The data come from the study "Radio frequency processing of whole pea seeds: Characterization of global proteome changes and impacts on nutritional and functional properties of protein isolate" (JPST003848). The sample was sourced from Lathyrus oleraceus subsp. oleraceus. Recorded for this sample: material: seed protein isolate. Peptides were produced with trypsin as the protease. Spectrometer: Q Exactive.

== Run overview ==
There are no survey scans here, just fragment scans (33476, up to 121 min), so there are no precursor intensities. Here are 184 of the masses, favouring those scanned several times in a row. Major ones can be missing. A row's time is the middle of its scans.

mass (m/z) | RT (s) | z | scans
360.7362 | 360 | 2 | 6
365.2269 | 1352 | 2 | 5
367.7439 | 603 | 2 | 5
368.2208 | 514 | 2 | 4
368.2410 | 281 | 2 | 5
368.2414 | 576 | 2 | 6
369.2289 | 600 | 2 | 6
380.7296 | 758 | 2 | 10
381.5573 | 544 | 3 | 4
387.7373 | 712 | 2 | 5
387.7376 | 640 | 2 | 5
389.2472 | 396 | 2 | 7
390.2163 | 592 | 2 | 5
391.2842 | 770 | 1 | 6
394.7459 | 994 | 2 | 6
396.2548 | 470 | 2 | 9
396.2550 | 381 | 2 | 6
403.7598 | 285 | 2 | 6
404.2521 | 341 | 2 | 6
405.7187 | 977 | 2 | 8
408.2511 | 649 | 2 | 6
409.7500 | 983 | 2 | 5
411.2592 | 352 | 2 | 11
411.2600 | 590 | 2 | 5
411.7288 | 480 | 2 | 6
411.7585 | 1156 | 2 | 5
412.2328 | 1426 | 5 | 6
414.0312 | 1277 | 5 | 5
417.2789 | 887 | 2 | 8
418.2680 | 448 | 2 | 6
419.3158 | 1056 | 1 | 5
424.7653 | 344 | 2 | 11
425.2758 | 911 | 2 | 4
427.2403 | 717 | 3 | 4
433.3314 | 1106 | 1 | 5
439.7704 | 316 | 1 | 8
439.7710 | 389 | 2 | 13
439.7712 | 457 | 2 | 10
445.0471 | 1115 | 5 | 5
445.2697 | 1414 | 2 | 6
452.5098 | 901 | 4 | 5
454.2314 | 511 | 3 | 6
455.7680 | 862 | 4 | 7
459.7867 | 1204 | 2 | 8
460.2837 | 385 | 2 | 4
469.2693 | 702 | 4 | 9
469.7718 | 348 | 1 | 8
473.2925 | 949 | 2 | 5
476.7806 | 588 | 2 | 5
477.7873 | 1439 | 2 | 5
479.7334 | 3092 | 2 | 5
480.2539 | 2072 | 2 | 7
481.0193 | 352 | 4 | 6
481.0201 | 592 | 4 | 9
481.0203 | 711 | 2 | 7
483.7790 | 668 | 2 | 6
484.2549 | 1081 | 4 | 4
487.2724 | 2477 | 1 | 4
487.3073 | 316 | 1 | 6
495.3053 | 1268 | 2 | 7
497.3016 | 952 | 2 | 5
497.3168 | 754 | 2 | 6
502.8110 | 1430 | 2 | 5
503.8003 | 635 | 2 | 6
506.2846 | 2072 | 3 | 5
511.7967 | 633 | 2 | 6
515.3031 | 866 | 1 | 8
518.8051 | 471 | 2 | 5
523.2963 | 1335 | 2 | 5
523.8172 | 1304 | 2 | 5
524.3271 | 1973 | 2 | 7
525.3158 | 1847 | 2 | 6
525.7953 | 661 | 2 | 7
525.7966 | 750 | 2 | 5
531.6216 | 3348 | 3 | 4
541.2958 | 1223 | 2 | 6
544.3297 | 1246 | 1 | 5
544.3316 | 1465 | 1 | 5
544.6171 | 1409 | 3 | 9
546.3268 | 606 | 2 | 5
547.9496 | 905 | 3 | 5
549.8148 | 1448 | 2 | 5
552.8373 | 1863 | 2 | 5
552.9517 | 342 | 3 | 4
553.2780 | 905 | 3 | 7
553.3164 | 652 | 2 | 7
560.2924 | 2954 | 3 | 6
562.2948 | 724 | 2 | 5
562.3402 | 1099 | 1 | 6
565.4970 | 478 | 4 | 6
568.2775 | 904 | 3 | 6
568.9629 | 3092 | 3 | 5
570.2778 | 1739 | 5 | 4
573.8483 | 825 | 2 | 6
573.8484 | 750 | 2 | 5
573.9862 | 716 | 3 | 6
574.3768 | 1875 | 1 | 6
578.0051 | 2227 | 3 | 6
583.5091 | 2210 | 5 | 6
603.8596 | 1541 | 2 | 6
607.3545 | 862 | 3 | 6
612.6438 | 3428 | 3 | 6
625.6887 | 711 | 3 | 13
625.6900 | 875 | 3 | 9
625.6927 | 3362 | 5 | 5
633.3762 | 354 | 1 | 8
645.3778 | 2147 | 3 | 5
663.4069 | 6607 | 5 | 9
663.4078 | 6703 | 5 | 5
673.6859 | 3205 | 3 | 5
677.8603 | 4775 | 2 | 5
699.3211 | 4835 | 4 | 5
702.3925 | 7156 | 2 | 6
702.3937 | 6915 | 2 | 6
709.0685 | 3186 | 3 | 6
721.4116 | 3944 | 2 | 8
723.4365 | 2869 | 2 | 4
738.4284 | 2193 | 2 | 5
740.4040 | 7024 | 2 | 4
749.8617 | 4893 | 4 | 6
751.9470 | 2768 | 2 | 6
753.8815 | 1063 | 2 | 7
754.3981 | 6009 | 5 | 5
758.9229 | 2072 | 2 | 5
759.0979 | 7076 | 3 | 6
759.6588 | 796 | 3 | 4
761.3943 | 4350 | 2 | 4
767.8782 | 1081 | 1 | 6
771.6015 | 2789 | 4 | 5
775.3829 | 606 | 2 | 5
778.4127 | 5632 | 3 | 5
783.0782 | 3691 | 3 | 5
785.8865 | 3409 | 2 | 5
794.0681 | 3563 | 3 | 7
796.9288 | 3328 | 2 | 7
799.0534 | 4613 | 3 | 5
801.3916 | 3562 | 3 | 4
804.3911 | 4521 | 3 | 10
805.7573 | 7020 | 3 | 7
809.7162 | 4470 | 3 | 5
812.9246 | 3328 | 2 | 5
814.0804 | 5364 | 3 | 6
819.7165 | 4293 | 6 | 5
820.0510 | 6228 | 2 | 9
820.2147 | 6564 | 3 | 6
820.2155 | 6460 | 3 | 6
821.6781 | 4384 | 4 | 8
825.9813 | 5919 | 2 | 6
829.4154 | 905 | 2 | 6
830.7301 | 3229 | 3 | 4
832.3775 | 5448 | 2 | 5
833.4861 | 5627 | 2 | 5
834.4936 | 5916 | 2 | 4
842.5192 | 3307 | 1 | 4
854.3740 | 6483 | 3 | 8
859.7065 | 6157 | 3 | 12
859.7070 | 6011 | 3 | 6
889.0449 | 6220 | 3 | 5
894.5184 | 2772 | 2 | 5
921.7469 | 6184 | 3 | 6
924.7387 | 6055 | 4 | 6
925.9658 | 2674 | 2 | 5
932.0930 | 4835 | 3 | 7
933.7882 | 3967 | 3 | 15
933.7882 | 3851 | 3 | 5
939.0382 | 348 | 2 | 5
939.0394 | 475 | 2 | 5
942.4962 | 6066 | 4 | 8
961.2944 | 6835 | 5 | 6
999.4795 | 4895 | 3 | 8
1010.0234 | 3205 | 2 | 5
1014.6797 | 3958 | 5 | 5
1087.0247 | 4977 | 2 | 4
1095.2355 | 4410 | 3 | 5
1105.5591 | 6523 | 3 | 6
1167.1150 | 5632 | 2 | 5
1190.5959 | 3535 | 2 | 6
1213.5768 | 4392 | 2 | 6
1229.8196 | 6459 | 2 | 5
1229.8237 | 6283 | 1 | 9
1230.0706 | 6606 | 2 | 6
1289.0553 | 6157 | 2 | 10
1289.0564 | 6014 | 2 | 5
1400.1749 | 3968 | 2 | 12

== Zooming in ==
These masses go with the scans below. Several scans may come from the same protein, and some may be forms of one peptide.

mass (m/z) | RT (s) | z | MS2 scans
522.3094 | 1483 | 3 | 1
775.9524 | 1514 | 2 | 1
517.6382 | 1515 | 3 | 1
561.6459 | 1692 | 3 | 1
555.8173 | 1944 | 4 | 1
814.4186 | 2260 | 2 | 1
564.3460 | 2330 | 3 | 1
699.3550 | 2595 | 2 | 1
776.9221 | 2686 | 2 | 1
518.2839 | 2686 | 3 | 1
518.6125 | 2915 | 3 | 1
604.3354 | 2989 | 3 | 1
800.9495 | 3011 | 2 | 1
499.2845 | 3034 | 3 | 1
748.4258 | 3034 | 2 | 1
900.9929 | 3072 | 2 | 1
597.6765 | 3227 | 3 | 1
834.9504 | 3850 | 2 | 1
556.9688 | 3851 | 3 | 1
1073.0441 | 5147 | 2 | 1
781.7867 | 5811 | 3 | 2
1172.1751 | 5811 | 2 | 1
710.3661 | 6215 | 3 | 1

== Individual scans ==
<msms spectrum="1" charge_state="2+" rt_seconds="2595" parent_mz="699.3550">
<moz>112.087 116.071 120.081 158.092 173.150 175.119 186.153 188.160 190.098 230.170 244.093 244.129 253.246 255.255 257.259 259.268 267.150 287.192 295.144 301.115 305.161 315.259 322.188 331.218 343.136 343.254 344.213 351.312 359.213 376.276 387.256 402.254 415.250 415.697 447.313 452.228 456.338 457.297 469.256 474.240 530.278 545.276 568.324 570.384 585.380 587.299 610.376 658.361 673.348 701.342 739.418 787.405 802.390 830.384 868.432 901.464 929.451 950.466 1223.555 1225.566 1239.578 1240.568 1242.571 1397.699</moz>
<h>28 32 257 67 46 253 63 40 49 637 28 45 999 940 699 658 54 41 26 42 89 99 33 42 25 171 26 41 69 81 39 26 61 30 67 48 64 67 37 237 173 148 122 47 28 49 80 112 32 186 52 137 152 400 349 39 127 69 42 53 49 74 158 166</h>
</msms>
Sequence: (tmt)-GQDGNEVFFR 0.99
Source protein: Small ubiquitin- modifier 1 (KIW84_054888, A0A9D5AKP3)
Fragment matches: y1 = 175.119, y2 = 322.188, y3 = 469.256, y4 = 568.324, y7 = 868.432, b1 = 287.192, b2 = 415.250, b3 = 530.278, b4 = 587.299, b5 = 701.342, b6 = 830.384, b7 = 929.451, y1-NH3 = 158.092, y2-NH3 = 305.161, y3-NH3 = 452.228, a2 = 387.256, a5 = 673.348, a6 = 802.390, a7 = 901.464, parent = 1397.699, int. QDG = 301.115, R-NH3 immonium = 112.087, F immonium = 120.081, tag ion = 230.170
Probably mixed in: (tmt)-EDAIEYAK(tmt) (2+), giving y1 = 376.276, y2 = 447.313, b2 = 474.240, b3 = 545.276, y3 = 610.376, b4 = 658.361, y4 = 739.418, b5 = 787.405, b6 = 950.466

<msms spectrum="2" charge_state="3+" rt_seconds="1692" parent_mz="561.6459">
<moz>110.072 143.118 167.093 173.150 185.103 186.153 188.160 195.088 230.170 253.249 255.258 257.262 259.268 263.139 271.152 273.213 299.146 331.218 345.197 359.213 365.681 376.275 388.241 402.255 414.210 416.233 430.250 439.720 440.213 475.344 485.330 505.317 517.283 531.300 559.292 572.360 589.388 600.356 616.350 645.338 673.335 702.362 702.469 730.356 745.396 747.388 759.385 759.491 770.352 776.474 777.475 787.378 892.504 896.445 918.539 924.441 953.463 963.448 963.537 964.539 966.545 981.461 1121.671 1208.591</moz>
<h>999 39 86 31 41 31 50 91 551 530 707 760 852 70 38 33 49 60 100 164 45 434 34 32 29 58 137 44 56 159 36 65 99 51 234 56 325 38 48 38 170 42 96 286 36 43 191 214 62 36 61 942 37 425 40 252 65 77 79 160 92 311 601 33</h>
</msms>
Sequence: (tmt)-EAENGGHGINVK(tmt) 0.99
Source protein: Uncharacterized protein (KIW84_032973, A0A9D4XWD7)
Fragment matches: y1 = 376.275, y2 = 475.344, y3 = 589.388, y4 = 702.469, y5 = 759.491, b1 = 359.213, b2 = 430.250, b3 = 559.292, b4 = 673.335, b5 = 730.356, b6 = 787.378, b7 = 924.441, b8 = 981.461, b10 = 1208.591, y3-NH3 = 572.360, b6-NH3 = 770.352, b8-H2O = 963.448, a1 = 331.218, a2 = 402.255, a3 = 531.300, a4 = 645.338, a5 = 702.362, a6 = 759.385, a7 = 896.445, a8 = 953.463, int. GH-CO = 167.093, int. GH = 195.088, H immonium = 110.072, tag ion = 230.170

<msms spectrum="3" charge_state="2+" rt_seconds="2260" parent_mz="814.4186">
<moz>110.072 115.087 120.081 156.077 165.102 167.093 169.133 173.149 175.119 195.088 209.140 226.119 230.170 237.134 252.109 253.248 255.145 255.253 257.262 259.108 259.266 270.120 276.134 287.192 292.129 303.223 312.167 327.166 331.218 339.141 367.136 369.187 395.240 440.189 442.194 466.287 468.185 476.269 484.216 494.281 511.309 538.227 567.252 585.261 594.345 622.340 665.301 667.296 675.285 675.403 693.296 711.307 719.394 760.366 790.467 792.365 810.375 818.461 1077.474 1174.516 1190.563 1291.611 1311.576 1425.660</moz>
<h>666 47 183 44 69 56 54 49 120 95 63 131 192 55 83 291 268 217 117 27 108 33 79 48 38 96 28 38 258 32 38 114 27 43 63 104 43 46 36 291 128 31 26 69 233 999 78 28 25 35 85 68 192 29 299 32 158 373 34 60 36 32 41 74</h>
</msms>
Sequence: (tmt)-TYQPVPQTDGGHV 0.99
Source protein: Uncharacterized protein (KIW84_043309, A0A9D4XI02)
Fragment matches: y2 = 255.145, y3 = 312.167, y4 = 369.187, y5 = 484.216, y6 = 585.261, y8 = 810.375, b1 = 331.218, b2 = 494.281, b3 = 622.340, b4 = 719.394, b5 = 818.461, y2-H2O = 237.134, y6-H2O = 567.252, y8-H2O = 792.365, b2-H2O = 476.269, a1 = 303.223, a2 = 466.287, a3 = 594.345, a5 = 790.467, int. GH-CO = 167.093, int. GH = 195.088, int. QP = 226.119, int. GGH = 252.109, int. YQ = 292.129, int. PQT = 327.166, int. DGGH = 367.136, int. PQTD = 442.194, H immonium = 110.072, tag ion = 230.170

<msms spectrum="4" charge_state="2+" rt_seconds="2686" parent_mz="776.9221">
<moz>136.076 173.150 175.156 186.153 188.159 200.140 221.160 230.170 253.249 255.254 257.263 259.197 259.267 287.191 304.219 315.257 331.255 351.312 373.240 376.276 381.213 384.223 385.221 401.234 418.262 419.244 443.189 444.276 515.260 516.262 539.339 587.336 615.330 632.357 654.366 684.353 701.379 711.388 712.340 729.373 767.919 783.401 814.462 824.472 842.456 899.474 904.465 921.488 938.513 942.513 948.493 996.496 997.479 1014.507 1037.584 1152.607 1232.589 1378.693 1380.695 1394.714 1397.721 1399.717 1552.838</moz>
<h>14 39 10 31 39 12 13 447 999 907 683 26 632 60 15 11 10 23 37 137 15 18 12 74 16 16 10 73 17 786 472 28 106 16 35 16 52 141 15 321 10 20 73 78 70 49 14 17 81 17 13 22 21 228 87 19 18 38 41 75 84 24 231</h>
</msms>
Sequence: (tmt)-GNDVNLGDYK(tmt) 0.99
Source protein: Glutathione peroxidase (KIW84_070882, A0A9D4ZU59)
Fragment matches: y1 = 376.276, y2 = 539.339, y3 = 654.366, y4 = 711.388, y5 = 824.472, y6 = 938.513, y7 = 1037.584, y8 = 1152.607, b1 = 287.191, b2 = 401.234, b3 = 516.262, b4 = 615.330, b5 = 729.373, b6 = 842.456, b7 = 899.474, b8 = 1014.507, y6-NH3 = 921.488, b5-NH3 = 712.340, b8-H2O = 996.496, b8-NH3 = 997.479, a1 = 259.197, a2 = 373.240, a4 = 587.336, a5 = 701.379, a6 = 814.462, parent-H2O++ = 767.919, parent = 1552.838, int. VNLG = 384.223, int. NDVN = 443.189, Y immonium = 136.076, tag ion = 230.170

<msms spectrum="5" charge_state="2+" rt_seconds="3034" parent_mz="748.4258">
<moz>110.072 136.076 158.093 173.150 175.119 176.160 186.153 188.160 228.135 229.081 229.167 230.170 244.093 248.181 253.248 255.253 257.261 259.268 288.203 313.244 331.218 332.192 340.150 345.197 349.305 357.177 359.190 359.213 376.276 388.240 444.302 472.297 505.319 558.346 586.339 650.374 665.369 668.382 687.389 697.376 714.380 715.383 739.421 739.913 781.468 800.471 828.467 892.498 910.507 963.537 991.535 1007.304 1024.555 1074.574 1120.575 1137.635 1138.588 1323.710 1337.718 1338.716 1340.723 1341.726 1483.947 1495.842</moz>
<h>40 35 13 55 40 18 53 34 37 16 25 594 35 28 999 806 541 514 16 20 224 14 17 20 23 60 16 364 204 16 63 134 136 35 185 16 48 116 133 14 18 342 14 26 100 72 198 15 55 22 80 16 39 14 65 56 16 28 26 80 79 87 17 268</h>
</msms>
Sequence: (tmt)-ELNELYEK(tmt) 0.99
Source protein: a variant or close relative of Glutathione peroxidase (KIW84_070882, A0A9D4ZU59)
Fragment matches: y1 = 376.276, y2 = 505.319, y3 = 668.382, y4 = 781.468, y5 = 910.507, y6 = 1024.555, y7 = 1137.635, b1 = 359.213, b2 = 472.297, b3 = 586.339, b4 = 715.383, b5 = 828.467, b6 = 991.535, b7 = 1120.575, y3-H2O = 650.374, y5-H2O = 892.498, b4-H2O = 697.376, a1 = 331.218, a2 = 444.302, a3 = 558.346, a4 = 687.389, a5 = 800.471, a6 = 963.537, parent-H2O++ = 739.421, parent-NH3++ = 739.913, parent = 1495.842, int. LNE = 357.177, Y immonium = 136.076, tag ion = 230.170

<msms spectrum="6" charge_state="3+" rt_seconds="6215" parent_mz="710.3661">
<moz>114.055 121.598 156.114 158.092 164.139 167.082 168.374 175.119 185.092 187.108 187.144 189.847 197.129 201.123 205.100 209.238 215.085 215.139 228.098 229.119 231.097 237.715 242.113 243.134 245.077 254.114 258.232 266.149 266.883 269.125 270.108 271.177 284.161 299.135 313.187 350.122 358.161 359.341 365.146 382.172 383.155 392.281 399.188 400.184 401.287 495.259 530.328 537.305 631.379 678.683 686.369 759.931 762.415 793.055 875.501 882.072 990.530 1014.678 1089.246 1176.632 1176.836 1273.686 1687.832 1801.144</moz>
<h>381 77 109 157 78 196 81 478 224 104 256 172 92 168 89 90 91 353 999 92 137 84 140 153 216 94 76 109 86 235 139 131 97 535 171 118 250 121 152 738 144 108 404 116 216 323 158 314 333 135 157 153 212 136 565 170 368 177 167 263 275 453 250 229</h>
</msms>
Sequence: (ac)-ANATLEDVPSVDLMTELLR 0.99
Source protein: adenylate kinase (KIW84_042018, A0A9D5AS10)
Fragment matches: y1 = 175.119, y3 = 401.287, y4 = 530.328, y5 = 631.379, y6 = 762.415, y7 = 875.501, y8 = 990.530, y10 = 1176.632, y11 = 1273.686, b1 = 114.055, b2 = 228.098, b3 = 299.135, b4 = 400.184, y1-NH3 = 158.092, y2-NH3 = 271.177, b4-H2O = 382.172, b4-NH3 = 383.155, b5-H2O = 495.259, int. PS-H2O = 167.082, int. PS = 185.092, int. SV = 187.108, int. TL-CO = 187.144, int. VP = 197.129, int. DL-CO = 201.123, int. TL = 215.139, int. DL = 229.119, int. TE = 231.097, int. LE = 243.134, int. ED = 245.077, int. VPS-H2O = 266.149, int. VPS = 284.161, int. LED = 358.161, int. DVPS = 399.188

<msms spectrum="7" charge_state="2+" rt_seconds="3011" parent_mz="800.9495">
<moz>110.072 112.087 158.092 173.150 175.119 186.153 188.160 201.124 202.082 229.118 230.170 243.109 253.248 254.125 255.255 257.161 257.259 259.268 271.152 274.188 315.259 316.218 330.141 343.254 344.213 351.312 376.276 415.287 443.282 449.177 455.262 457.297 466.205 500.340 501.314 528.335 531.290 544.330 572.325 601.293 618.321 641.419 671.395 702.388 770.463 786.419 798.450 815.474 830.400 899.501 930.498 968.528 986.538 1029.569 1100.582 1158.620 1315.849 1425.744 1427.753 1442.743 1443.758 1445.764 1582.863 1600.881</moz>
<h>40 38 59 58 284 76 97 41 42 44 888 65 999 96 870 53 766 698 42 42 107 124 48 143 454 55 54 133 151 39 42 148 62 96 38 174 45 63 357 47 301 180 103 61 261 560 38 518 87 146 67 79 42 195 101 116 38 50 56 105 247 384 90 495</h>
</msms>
Sequence: (tmt)-NVEVDLSNQVVR 0.99
Source protein: Superoxide dismutase copper chaperone (KIW84_042147, A0A9D5AQ83)
Fragment matches: y1 = 175.119, y2 = 274.188, y4 = 501.314, y6 = 702.388, y7 = 815.474, y8 = 930.498, y9 = 1029.569, y10 = 1158.620, b1 = 344.213, b2 = 443.282, b3 = 572.325, b4 = 671.395, b5 = 786.419, b6 = 899.501, b7 = 986.538, b8 = 1100.582, y1-NH3 = 158.092, y2-NH3 = 257.161, y7-NH3 = 798.450, b7-H2O = 968.528, a1 = 316.218, a2 = 415.287, a3 = 544.330, parent = 1600.881, int. SNQ = 330.141, R-NH3 immonium = 112.087, tag ion = 230.170

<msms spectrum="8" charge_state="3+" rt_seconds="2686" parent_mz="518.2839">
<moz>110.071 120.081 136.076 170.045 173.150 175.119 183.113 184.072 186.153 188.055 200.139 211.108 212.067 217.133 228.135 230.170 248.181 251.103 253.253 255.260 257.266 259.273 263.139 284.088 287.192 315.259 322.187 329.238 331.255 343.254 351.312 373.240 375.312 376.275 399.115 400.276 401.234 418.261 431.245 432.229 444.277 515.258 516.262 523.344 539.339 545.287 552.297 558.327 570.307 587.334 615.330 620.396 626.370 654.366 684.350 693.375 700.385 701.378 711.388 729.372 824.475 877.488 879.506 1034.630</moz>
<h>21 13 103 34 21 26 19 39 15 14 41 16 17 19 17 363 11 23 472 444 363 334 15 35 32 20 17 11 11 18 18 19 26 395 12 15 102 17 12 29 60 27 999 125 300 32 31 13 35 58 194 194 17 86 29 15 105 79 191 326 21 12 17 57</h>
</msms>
The same neutral mass as scan 4, at another charge and at about the same time. Recurring here: scan 4's b3, b4, b5, y1, y2, y3, y4 and y5.
Sequence: (tmt)-GNDVNLGDYK(tmt) 0.99
Source protein: Glutathione peroxidase (KIW84_070882, A0A9D4ZU59)
Fragment matches: y1 = 376.275, y2 = 539.339, y3 = 654.366, y4 = 711.388, y5 = 824.475, b1 = 287.192, b2 = 401.234, b3 = 516.262, b4 = 615.330, b5 = 729.372, y4-H2O = 693.375, a2 = 373.240, a4 = 587.334, a5 = 701.378, int. NL-CO = 200.139, int. NL = 228.135, Y immonium = 136.076, tag ion = 230.170

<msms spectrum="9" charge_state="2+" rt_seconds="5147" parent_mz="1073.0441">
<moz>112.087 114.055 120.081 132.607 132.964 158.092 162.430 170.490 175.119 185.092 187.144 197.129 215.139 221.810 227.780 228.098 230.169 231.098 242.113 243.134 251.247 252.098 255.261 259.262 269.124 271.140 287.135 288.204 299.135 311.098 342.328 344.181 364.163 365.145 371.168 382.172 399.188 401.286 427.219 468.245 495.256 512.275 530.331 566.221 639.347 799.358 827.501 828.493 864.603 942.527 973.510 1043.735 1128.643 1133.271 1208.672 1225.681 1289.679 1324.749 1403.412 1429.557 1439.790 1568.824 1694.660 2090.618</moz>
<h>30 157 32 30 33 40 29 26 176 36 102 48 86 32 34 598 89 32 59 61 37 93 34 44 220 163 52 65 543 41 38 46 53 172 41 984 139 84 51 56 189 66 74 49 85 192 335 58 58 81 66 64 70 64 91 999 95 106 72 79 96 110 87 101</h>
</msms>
Relative to scan 6, the neutral mass is about 16.00 Da heavier. Shared peaks include scan 6's b1, b2, b3, y1, y3 and y4. Shifted by that mass: that scan's y11 to 1289.679.
Sequence: (ac)-ANATLEDVPSVDLM(ox)TELLR 0.90
Source protein: adenylate kinase (KIW84_042018, A0A9D5AS10)
Fragment matches: y1 = 175.119, y2 = 288.204, y3 = 401.286, y4 = 530.331, y11 = 1289.679, b1 = 114.055, b2 = 228.098, b3 = 299.135, y1-NH3 = 158.092, y7-CH4SO = 827.501, y8-CH4SO = 942.527, y11-CH4SO = 1225.681, y12-CH4SO = 1324.749, y14-CH4SO = 1568.824, b4-H2O = 382.172, b5-H2O = 495.256, a3 = 271.140, int. NAT-H2O = 269.124, int. NAT = 287.135, int. TLE = 344.181, int. DVPS = 399.188, int. PSVDL = 512.275, R-NH3 immonium = 112.087

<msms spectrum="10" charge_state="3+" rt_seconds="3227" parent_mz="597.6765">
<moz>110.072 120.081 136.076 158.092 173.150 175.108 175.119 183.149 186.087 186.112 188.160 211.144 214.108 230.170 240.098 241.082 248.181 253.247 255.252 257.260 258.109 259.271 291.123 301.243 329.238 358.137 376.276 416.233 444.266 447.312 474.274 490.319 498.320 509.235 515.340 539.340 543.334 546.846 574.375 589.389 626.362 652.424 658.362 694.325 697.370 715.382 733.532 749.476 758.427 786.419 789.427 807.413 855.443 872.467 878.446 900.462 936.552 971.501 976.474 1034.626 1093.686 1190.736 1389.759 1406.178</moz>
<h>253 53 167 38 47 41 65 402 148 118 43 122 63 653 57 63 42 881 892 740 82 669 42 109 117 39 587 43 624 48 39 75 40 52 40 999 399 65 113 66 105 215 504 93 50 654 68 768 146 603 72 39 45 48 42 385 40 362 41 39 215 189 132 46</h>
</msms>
Sequence: (tmt)-VDVN(deam)GANAAPIYK(tmt) 0.99
Source protein: Glutathione peroxidase (KIW84_070882, A0A9D4ZU59)
Fragment matches: y1 = 376.276, y2 = 539.340, y3 = 652.424, y4 = 749.476, b1 = 329.238, b2 = 444.266, b3 = 543.334, b4 = 658.362, b5 = 715.382, b6 = 786.419, b7 = 900.462, b8 = 971.501, b5-H2O = 697.370, a1 = 301.243, a3 = 515.340, a6 = 758.427, a7 = 872.467, int. AN-CO = 158.092, int. PI-CO = 183.149, int. AN = 186.087, int. PI = 211.144, int. N(deam)GAN = 358.137, Y immonium = 136.076, tag ion = 230.170

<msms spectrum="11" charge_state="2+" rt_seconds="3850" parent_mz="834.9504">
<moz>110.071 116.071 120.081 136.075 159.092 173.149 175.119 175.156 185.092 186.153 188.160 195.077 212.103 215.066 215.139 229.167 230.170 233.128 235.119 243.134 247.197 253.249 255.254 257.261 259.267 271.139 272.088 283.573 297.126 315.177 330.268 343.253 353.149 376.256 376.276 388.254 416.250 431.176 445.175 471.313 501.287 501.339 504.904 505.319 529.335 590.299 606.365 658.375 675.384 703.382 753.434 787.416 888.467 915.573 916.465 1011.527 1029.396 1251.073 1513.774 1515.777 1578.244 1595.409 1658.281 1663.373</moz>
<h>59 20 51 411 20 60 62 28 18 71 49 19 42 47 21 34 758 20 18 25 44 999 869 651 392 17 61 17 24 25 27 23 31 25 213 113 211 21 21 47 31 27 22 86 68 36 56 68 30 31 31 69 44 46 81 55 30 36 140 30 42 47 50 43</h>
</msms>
Sequence: (tmt)-WLEEEFTEK(tmt) 0.99
Source protein: Malate dehydrogenase [NADP], chloroplastic (P21528)
Fragment matches: y1 = 376.276, y2 = 505.319, y3 = 606.365, y4 = 753.434, y6 = 1011.527, b1 = 416.250, b2 = 529.335, b3 = 658.375, b4 = 787.416, b5 = 916.465, a1 = 388.254, a2 = 501.339, a5 = 888.467, F immonium = 120.081, W immonium = 159.092, tag ion = 230.170

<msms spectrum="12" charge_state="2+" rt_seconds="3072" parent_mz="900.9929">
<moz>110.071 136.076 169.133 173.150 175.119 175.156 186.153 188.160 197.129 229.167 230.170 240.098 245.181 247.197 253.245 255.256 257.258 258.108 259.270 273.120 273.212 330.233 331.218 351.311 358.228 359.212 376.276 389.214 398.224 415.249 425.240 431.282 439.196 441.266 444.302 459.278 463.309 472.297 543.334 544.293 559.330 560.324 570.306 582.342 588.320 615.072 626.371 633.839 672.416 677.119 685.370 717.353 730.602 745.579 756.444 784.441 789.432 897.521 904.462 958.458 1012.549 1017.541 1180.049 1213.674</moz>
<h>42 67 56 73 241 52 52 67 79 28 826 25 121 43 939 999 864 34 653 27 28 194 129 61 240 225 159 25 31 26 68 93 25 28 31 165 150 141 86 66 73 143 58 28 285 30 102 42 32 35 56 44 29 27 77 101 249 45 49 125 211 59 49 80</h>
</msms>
Sequence: (tmt)-QTEPVIDYYSK(tmt) 0.99
Source protein: adenylate kinase (KIW84_042018, A0A9D5AS10)
Fragment matches: y1 = 376.276, y2 = 463.309, y3 = 626.371, y4 = 789.432, y5 = 904.462, y6 = 1017.541, y8 = 1213.674, b1 = 358.228, b2 = 459.278, b3 = 588.320, b4 = 685.370, b5 = 784.441, b6 = 897.521, b7 = 1012.549, b2-H2O = 441.266, b3-H2O = 570.306, a1 = 330.233, a2 = 431.282, a3 = 560.324, a5 = 756.444, int. PVID = 425.240, Y immonium = 136.076, tag ion = 230.170

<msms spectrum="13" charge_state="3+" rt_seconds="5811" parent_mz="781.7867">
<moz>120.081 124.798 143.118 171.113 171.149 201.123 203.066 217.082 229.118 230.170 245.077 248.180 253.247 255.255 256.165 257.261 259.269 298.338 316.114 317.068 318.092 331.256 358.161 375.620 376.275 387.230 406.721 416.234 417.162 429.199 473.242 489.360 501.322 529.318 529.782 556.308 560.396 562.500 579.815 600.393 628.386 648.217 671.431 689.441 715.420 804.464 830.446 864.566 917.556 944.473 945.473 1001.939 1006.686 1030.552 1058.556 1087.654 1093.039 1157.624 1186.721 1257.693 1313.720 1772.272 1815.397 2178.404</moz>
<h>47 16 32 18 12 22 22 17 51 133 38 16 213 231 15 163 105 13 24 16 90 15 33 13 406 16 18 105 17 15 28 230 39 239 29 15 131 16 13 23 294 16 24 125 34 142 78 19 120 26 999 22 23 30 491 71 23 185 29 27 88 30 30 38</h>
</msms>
Sequence: (tmt)-GELVSDDLVVGIIDEAIK(tmt) 0.99
Source protein: adenylate kinase (KIW84_042018, A0A9D5AS10)
Fragment matches: y1 = 376.275, y2 = 489.360, y3 = 560.396, y4 = 689.441, y5 = 804.464, y6 = 917.556, y8 = 1087.654, y9 = 1186.721, b2 = 416.234, b3 = 529.318, b4 = 628.386, b5 = 715.420, b6 = 830.446, b7 = 945.473, b8 = 1058.556, b9 = 1157.624, b11 = 1313.720, y4-H2O = 671.431, a3 = 501.322, a4 = 600.393, int. GI-CO = 143.118, int. GI = 171.113, int. DL-CO = 201.123, int. SD = 203.066, int. DE-CO = 217.082, int. DL = 229.118, int. DE = 245.077, int. VVG = 256.165, int. DEA = 316.114, int. SDD = 318.092, int. IDE = 358.161, int. VSDD = 417.162, int. IDEA = 429.199, tag ion = 230.170

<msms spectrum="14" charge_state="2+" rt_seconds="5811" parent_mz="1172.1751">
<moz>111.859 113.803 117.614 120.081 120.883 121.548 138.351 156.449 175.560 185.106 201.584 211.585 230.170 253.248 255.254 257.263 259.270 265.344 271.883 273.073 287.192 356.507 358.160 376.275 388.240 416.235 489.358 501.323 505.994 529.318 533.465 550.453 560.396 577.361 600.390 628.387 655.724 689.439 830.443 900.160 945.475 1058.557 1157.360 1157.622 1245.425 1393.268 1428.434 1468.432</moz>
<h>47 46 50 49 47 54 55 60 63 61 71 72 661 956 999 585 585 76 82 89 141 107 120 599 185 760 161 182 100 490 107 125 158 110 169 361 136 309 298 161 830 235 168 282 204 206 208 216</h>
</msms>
Same neutral mass as scan 13, at another charge and at about the same time. Recurring here: scan 13's b6, b7, b8, b9, y1, y2, y3 and y4.
Sequence: (tmt)-GELVSDDLVVGIIDEAIK(tmt) 0.99
Source protein: adenylate kinase (KIW84_042018, A0A9D5AS10)
Fragment matches: y1 = 376.275, y2 = 489.358, y3 = 560.396, y4 = 689.439, b1 = 287.192, b2 = 416.235, b3 = 529.318, b4 = 628.387, b6 = 830.443, b7 = 945.475, b8 = 1058.557, b9 = 1157.622, a2 = 388.240, a3 = 501.323, a4 = 600.390, int. IDE = 358.160, tag ion = 230.170

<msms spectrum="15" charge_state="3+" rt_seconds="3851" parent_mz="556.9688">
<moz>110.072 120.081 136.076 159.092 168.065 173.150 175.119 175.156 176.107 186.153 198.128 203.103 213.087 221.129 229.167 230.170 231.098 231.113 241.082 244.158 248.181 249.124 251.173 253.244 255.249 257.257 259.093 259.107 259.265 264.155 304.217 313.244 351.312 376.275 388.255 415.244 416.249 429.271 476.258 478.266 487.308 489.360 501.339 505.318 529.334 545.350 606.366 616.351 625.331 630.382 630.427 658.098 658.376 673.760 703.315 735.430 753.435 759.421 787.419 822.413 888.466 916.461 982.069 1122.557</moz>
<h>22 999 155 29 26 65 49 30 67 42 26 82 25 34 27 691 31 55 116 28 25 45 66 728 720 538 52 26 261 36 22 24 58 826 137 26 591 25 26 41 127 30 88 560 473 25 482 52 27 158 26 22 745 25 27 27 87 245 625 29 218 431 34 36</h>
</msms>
Same neutral mass as scan 11, in a different charge state and at about the same time. The peaks in common include scan 11's b2, b3, b4, b5, y1, y2, y3 and y4.
Sequence: (tmt)-WLEEEFTEK(tmt) 0.99
Source protein: Malate dehydrogenase [NADP], chloroplastic (P21528)
Fragment matches: y1 = 376.275, y2 = 505.318, y3 = 606.366, y4 = 753.435, b1 = 416.249, b2 = 529.334, b3 = 658.376, b4 = 787.419, b5 = 916.461, y2-H2O = 487.308, y2-H2O++ = 244.158, y4-H2O = 735.430, y7-H2O = 1122.557, a1 = 388.255, a2 = 501.339, a3 = 630.382, a4 = 759.421, a5 = 888.466, int. TE-CO = 203.103, int. TE-H2O = 213.087, int. FT-CO = 221.129, int. TE = 231.098, int. FT-H2O = 231.113, int. EE-H2O = 241.082, int. FT = 249.124, int. EE = 259.093, F immonium = 120.081, W immonium = 159.092, tag ion = 230.170

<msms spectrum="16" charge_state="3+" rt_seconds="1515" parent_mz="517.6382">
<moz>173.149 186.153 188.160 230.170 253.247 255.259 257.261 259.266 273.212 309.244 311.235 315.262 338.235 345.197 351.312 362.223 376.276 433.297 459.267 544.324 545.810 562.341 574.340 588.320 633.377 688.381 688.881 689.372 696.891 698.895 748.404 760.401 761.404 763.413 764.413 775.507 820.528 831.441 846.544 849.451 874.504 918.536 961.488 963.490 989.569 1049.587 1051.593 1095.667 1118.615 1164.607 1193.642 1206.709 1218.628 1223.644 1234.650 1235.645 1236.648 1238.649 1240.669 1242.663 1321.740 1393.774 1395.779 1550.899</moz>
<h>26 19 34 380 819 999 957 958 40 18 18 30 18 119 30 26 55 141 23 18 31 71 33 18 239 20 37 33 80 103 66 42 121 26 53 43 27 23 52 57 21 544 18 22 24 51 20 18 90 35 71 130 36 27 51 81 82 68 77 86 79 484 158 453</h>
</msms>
Sequence: (tmt)-DK(tmt)TDAEGK(tmt) 0.99
Source protein: Uncharacterized protein (KIW84_032973, A0A9D4XWD7)
Fragment matches: y1 = 376.276, y2 = 433.297, y3 = 562.341, y4 = 633.377, y5 = 748.404, y6 = 849.451, y7 = 1206.709, b1 = 345.197, b4 = 918.536, b5 = 989.569, b6 = 1118.615, b7++ = 588.320, y3-H2O = 544.324, y6-H2O = 831.441, a3 = 775.507, parent = 1550.899, tag ion = 230.170

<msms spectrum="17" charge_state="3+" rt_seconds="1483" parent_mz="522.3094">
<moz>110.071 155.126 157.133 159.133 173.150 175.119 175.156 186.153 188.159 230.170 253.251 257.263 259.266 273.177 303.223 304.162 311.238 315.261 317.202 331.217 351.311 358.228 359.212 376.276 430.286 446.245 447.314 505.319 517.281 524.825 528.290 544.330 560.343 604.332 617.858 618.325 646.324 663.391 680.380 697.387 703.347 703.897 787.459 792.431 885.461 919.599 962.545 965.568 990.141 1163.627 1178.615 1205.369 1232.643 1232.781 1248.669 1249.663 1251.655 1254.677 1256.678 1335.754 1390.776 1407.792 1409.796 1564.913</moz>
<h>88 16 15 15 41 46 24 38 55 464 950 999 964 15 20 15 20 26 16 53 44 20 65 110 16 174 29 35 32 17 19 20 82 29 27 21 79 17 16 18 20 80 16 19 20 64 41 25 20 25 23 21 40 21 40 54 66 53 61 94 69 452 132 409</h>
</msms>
Sequence: (tmt)-TDAEGK(tmt)EK(tmt) 0.90
Source protein: Uncharacterized protein (KIW84_032973, A0A9D4XWD7)
Fragment matches: y1 = 376.276, y2 = 505.319, y4 = 919.599, y5++ = 524.825, y6++ = 560.343, y7++ = 617.858, b1 = 331.217, b2 = 446.245, b3 = 517.281, b4 = 646.324, b5 = 703.347, a1 = 303.223, parent = 1564.913, tag ion = 230.170

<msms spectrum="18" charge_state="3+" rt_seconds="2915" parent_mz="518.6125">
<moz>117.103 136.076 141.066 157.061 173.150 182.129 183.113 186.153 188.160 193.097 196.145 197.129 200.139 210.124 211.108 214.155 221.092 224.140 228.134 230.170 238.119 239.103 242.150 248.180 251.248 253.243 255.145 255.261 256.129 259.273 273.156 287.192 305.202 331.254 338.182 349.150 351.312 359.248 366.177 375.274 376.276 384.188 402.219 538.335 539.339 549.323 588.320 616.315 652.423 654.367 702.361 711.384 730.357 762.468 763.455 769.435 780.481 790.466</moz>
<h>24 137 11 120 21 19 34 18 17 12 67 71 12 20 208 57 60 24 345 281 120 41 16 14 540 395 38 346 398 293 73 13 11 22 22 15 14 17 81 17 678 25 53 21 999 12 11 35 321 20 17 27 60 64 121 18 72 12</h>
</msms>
Relative to scan 8, this peptide measures about 0.99 Da heavier. Recurring here: that scan's b1, y1, y2, y3 and y4. Shifted by that mass: that scan's b2 to 402.219, b4 to 616.315, b5 to 730.357.
Sequence: (tmt)-GN(deam)DVNLGDYK(tmt) 0.98
Source protein: Glutathione peroxidase (KIW84_070882, A0A9D4ZU59)
Fragment matches: y1 = 376.276, y2 = 539.339, y3 = 654.367, y4 = 711.384, b1 = 287.192, b2 = 402.219, b4 = 616.315, b5 = 730.357, y1-NH3 = 359.248, a4 = 588.320, a5 = 702.361, Y immonium = 136.076, tag ion = 230.170

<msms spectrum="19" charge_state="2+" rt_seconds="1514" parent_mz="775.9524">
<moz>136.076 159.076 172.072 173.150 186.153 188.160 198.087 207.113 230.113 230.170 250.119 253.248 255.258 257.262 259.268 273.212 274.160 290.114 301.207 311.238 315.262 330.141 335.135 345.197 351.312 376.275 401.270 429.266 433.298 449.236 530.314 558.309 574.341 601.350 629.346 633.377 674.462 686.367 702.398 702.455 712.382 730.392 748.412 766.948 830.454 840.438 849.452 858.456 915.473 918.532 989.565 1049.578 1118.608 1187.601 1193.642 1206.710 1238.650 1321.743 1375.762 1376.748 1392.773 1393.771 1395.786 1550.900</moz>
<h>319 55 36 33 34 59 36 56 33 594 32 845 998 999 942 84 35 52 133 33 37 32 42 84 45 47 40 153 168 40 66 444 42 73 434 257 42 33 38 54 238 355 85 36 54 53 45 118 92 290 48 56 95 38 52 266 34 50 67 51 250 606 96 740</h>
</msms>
The same neutral mass as scan 16, at another charge and at about the same time. Recurring here: that scan's b4, b5, b6, y1, y2, y4, y6 and y7.
Sequence: (tmt)-DK(tmt)TDAEGK(tmt) 0.99
Source protein: Uncharacterized protein (KIW84_032973, A0A9D4XWD7)
Fragment matches: y1 = 376.275, y2 = 433.298, y4 = 633.377, y6 = 849.452, y7 = 1206.710, b1 = 345.197, b2 = 702.455, b4 = 918.532, b5 = 989.565, b6 = 1118.608, y5-H2O = 730.392, a2 = 674.462, parent-H2O++ = 766.948, parent = 1550.900, tag ion = 230.170

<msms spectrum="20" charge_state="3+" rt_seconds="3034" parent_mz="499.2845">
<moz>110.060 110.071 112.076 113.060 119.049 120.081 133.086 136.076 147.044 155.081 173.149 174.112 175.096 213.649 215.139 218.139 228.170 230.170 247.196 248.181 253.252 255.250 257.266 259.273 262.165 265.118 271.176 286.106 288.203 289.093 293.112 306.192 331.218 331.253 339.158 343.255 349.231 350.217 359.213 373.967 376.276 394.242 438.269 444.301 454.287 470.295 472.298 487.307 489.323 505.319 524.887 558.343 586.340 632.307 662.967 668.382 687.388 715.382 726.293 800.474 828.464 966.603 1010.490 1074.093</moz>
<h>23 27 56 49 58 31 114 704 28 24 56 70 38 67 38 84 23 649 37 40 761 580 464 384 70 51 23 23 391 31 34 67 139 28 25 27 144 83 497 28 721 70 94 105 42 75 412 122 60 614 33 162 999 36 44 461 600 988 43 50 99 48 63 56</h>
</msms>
Same neutral mass as scan 5, at another charge and at about the same time. Recurring here: that scan's b1, b2, b3, b4, b5, y1, y2 and y3.
Sequence: (tmt)-ELNELYEK(tmt) 0.99
Source protein: a variant or close relative of Glutathione peroxidase (KIW84_070882, A0A9D4ZU59)
Fragment matches: y1 = 376.276, y2 = 505.319, y3 = 668.382, b1 = 359.213, b2 = 472.298, b3 = 586.340, b4 = 715.382, b5 = 828.464, y2-H2O = 487.307, b2-H2O = 454.287, a1 = 331.218, a2 = 444.301, a3 = 558.343, a4 = 687.388, a5 = 800.474, int. YE-CO = 265.118, int. YE = 293.112, Y immonium = 136.076, tag ion = 230.170

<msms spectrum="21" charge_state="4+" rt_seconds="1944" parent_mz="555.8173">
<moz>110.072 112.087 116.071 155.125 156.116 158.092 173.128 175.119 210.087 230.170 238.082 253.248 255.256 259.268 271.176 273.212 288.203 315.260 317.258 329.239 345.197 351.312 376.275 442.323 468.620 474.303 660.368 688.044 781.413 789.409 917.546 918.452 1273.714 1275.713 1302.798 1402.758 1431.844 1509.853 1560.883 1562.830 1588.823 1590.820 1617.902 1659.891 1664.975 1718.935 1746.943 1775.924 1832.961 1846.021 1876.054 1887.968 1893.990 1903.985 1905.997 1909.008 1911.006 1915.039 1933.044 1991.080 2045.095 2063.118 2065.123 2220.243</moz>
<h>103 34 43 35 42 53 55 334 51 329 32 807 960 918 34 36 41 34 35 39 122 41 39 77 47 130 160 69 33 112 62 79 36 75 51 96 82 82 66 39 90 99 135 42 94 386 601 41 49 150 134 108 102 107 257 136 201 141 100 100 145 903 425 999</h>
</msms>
Sequence: (tmt)-DK(tmt)NEK(tmt)EEGEVSIR 0.99
Source protein: Uncharacterized protein (KIW84_032973, A0A9D4XWD7)
Fragment matches: y1 = 175.119, y2 = 288.203, y4 = 474.303, y6 = 660.368, y7 = 789.409, y8 = 918.452, y9 = 1275.713, y12 = 1876.054, b1 = 345.197, b5 = 1302.798, b6 = 1431.844, b7 = 1560.883, b8 = 1617.902, b9 = 1746.943, b10 = 1846.021, b11 = 1933.044, y1-NH3 = 158.092, y2-NH3 = 271.176, b11-H2O = 1915.039, parent = 2220.243, R-NH3 immonium = 112.087, tag ion = 230.170

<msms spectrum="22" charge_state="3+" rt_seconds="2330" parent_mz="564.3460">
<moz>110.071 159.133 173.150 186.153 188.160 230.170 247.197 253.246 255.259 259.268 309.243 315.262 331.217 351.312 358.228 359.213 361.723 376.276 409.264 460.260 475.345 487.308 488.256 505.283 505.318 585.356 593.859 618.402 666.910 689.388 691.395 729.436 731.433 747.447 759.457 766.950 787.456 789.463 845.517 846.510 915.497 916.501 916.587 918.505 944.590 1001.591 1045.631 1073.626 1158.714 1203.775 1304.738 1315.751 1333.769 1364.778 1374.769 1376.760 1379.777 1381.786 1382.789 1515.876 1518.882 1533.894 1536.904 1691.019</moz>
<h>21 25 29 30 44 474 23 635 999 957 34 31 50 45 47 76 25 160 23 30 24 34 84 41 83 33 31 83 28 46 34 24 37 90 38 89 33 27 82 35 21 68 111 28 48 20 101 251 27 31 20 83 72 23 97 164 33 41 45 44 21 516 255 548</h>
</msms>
Sequence: (tmt)-EEK(tmt)VEIEK(tmt) 0.99
Source protein: Uncharacterized protein (KIW84_032973, A0A9D4XWD7)
Fragment matches: y1 = 376.276, y2 = 505.318, y3 = 618.402, y4 = 747.447, y5 = 846.510, y6 = 1203.775, y7++ = 666.910, b1 = 359.213, b2 = 488.256, b3 = 845.517, b4 = 944.590, b5 = 1073.626, b6++ = 593.859, b7 = 1315.751, y2-H2O = 487.308, y4-H2O = 729.436, a1 = 331.217, a2 = 460.260, a4 = 916.587, a5 = 1045.631, parent = 1691.019, tag ion = 230.170

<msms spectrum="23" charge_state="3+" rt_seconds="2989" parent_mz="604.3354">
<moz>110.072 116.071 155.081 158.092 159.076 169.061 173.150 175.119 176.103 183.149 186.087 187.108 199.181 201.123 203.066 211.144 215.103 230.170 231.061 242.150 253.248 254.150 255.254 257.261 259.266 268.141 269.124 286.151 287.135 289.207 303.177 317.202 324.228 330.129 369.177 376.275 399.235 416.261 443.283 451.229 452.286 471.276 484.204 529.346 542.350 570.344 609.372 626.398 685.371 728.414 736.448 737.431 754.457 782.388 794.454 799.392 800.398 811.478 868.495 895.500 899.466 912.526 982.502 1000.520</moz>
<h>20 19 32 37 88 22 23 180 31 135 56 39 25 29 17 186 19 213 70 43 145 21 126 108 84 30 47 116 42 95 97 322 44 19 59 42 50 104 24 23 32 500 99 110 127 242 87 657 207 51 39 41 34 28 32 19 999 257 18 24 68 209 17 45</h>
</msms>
Sequence: (tmt)-SPGVDDVTGQPLIQR 0.99
Source protein: adenylate kinase (KIW84_042018, A0A9D5AS10)
Fragment matches: y1 = 175.119, y2 = 303.177, y3 = 416.261, y4 = 529.346, y5 = 626.398, y6 = 754.457, y7 = 811.478, y8 = 912.526, b1 = 317.202, b3 = 471.276, b4 = 570.344, b5 = 685.371, b6 = 800.398, b7 = 899.466, b8 = 1000.520, y1-NH3 = 158.092, y2-NH3 = 286.151, y3-NH3 = 399.235, y5-NH3 = 609.372, y6-NH3 = 737.431, y7-NH3 = 794.454, y8-NH3 = 895.500, b6-H2O = 782.388, b8-H2O = 982.502, a1 = 289.207, a3 = 443.283, a4 = 542.350, int. PG = 155.081, int. TG = 159.076, int. PL-CO = 183.149, int. GQ = 186.087, int. VD-CO = 187.108, int. VT = 201.123, int. DD-CO = 203.066, int. PL = 211.144, int. VD = 215.103, int. DD = 231.061, int. IQ = 242.150, int. PGV = 254.150, int. TGQ-H2O = 269.124, int. TGQ = 287.135, int. PLI = 324.228, int. VDD = 330.129, int. PGVD = 369.177, int. QPLI = 452.286, int. PGVDD = 484.204, tag ion = 230.170

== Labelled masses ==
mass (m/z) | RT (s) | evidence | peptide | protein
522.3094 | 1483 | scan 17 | (tmt)-TDAEGK(tmt)EK(tmt) | Uncharacterized protein (A0A9D4XWD7)
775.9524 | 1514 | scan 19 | (tmt)-DK(tmt)TDAEGK(tmt) | Uncharacterized protein (A0A9D4XWD7)
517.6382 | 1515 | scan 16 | (tmt)-DK(tmt)TDAEGK(tmt) | Uncharacterized protein (A0A9D4XWD7)
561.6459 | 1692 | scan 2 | (tmt)-EAENGGHGINVK(tmt) | Uncharacterized protein (A0A9D4XWD7)
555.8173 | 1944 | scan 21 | (tmt)-DK(tmt)NEK(tmt)EEGEVSIR | Uncharacterized protein (A0A9D4XWD7)
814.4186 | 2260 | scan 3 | (tmt)-TYQPVPQTDGGHV | Uncharacterized protein (A0A9D4XI02)
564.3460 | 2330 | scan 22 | (tmt)-EEK(tmt)VEIEK(tmt) | Uncharacterized protein (A0A9D4XWD7)
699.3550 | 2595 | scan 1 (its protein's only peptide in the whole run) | (tmt)-GQDGNEVFFR | Small ubiquitin- modifier 1 (A0A9D5AKP3) (rests on one peptide)
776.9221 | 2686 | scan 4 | (tmt)-GNDVNLGDYK(tmt) | Glutathione peroxidase (A0A9D4ZU59)
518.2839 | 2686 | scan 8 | (tmt)-GNDVNLGDYK(tmt) | Glutathione peroxidase (A0A9D4ZU59)
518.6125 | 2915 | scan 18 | (tmt)-GN(deam)DVNLGDYK(tmt) | Glutathione peroxidase (A0A9D4ZU59)
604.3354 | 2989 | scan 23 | (tmt)-SPGVDDVTGQPLIQR | adenylate kinase (A0A9D5AS10)
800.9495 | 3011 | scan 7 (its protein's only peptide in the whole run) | (tmt)-NVEVDLSNQVVR | Superoxide dismutase copper chaperone (A0A9D5AQ83) (rests on one peptide)
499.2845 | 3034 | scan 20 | (tmt)-ELNELYEK(tmt) | a variant or close relative of Glutathione peroxidase (A0A9D4ZU59)
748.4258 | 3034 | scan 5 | (tmt)-ELNELYEK(tmt) | a variant or close relative of Glutathione peroxidase (A0A9D4ZU59)
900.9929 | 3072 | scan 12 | (tmt)-QTEPVIDYYSK(tmt) | adenylate kinase (A0A9D5AS10)
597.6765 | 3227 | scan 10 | (tmt)-VDVN(deam)GANAAPIYK(tmt) | Glutathione peroxidase (A0A9D4ZU59)
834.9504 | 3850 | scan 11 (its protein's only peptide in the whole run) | (tmt)-WLEEEFTEK(tmt) | Malate dehydrogenase [NADP], chloroplastic (P21528) (rests on one peptide)
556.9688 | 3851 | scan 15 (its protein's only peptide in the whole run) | (tmt)-WLEEEFTEK(tmt) | Malate dehydrogenase [NADP], chloroplastic (P21528) (rests on one peptide)
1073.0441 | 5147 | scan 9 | (ac)-ANATLEDVPSVDLM(ox)TELLR | adenylate kinase (A0A9D5AS10)
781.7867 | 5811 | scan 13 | (tmt)-GELVSDDLVVGIIDEAIK(tmt) | adenylate kinase (A0A9D5AS10)
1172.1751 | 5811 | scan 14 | (tmt)-GELVSDDLVVGIIDEAIK(tmt) | adenylate kinase (A0A9D5AS10)
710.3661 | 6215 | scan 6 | (ac)-ANATLEDVPSVDLMTELLR | adenylate kinase (A0A9D5AS10)

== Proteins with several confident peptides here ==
- Scans 2, 16, 17, 19, 21 and 22: 5 peptides of Uncharacterized protein (KIW84_032973, A0A9D4XWD7). These scans cover residues 19-26, 54-63, 136-148 and 216-227 of its 232 residues.
- Scans 4, 5, 8, 10, 18 and 20: 3 peptides of Glutathione peroxidase (KIW84_070882, A0A9D4ZU59) or of its close relatives.
- Scans 6, 9, 12, 13, 14 and 23: 4 peptides of adenylate kinase (KIW84_042018, A0A9D5AS10). These scans cover residues 2-20, 85-102, 175-189 and 207-217 of its 243 residues.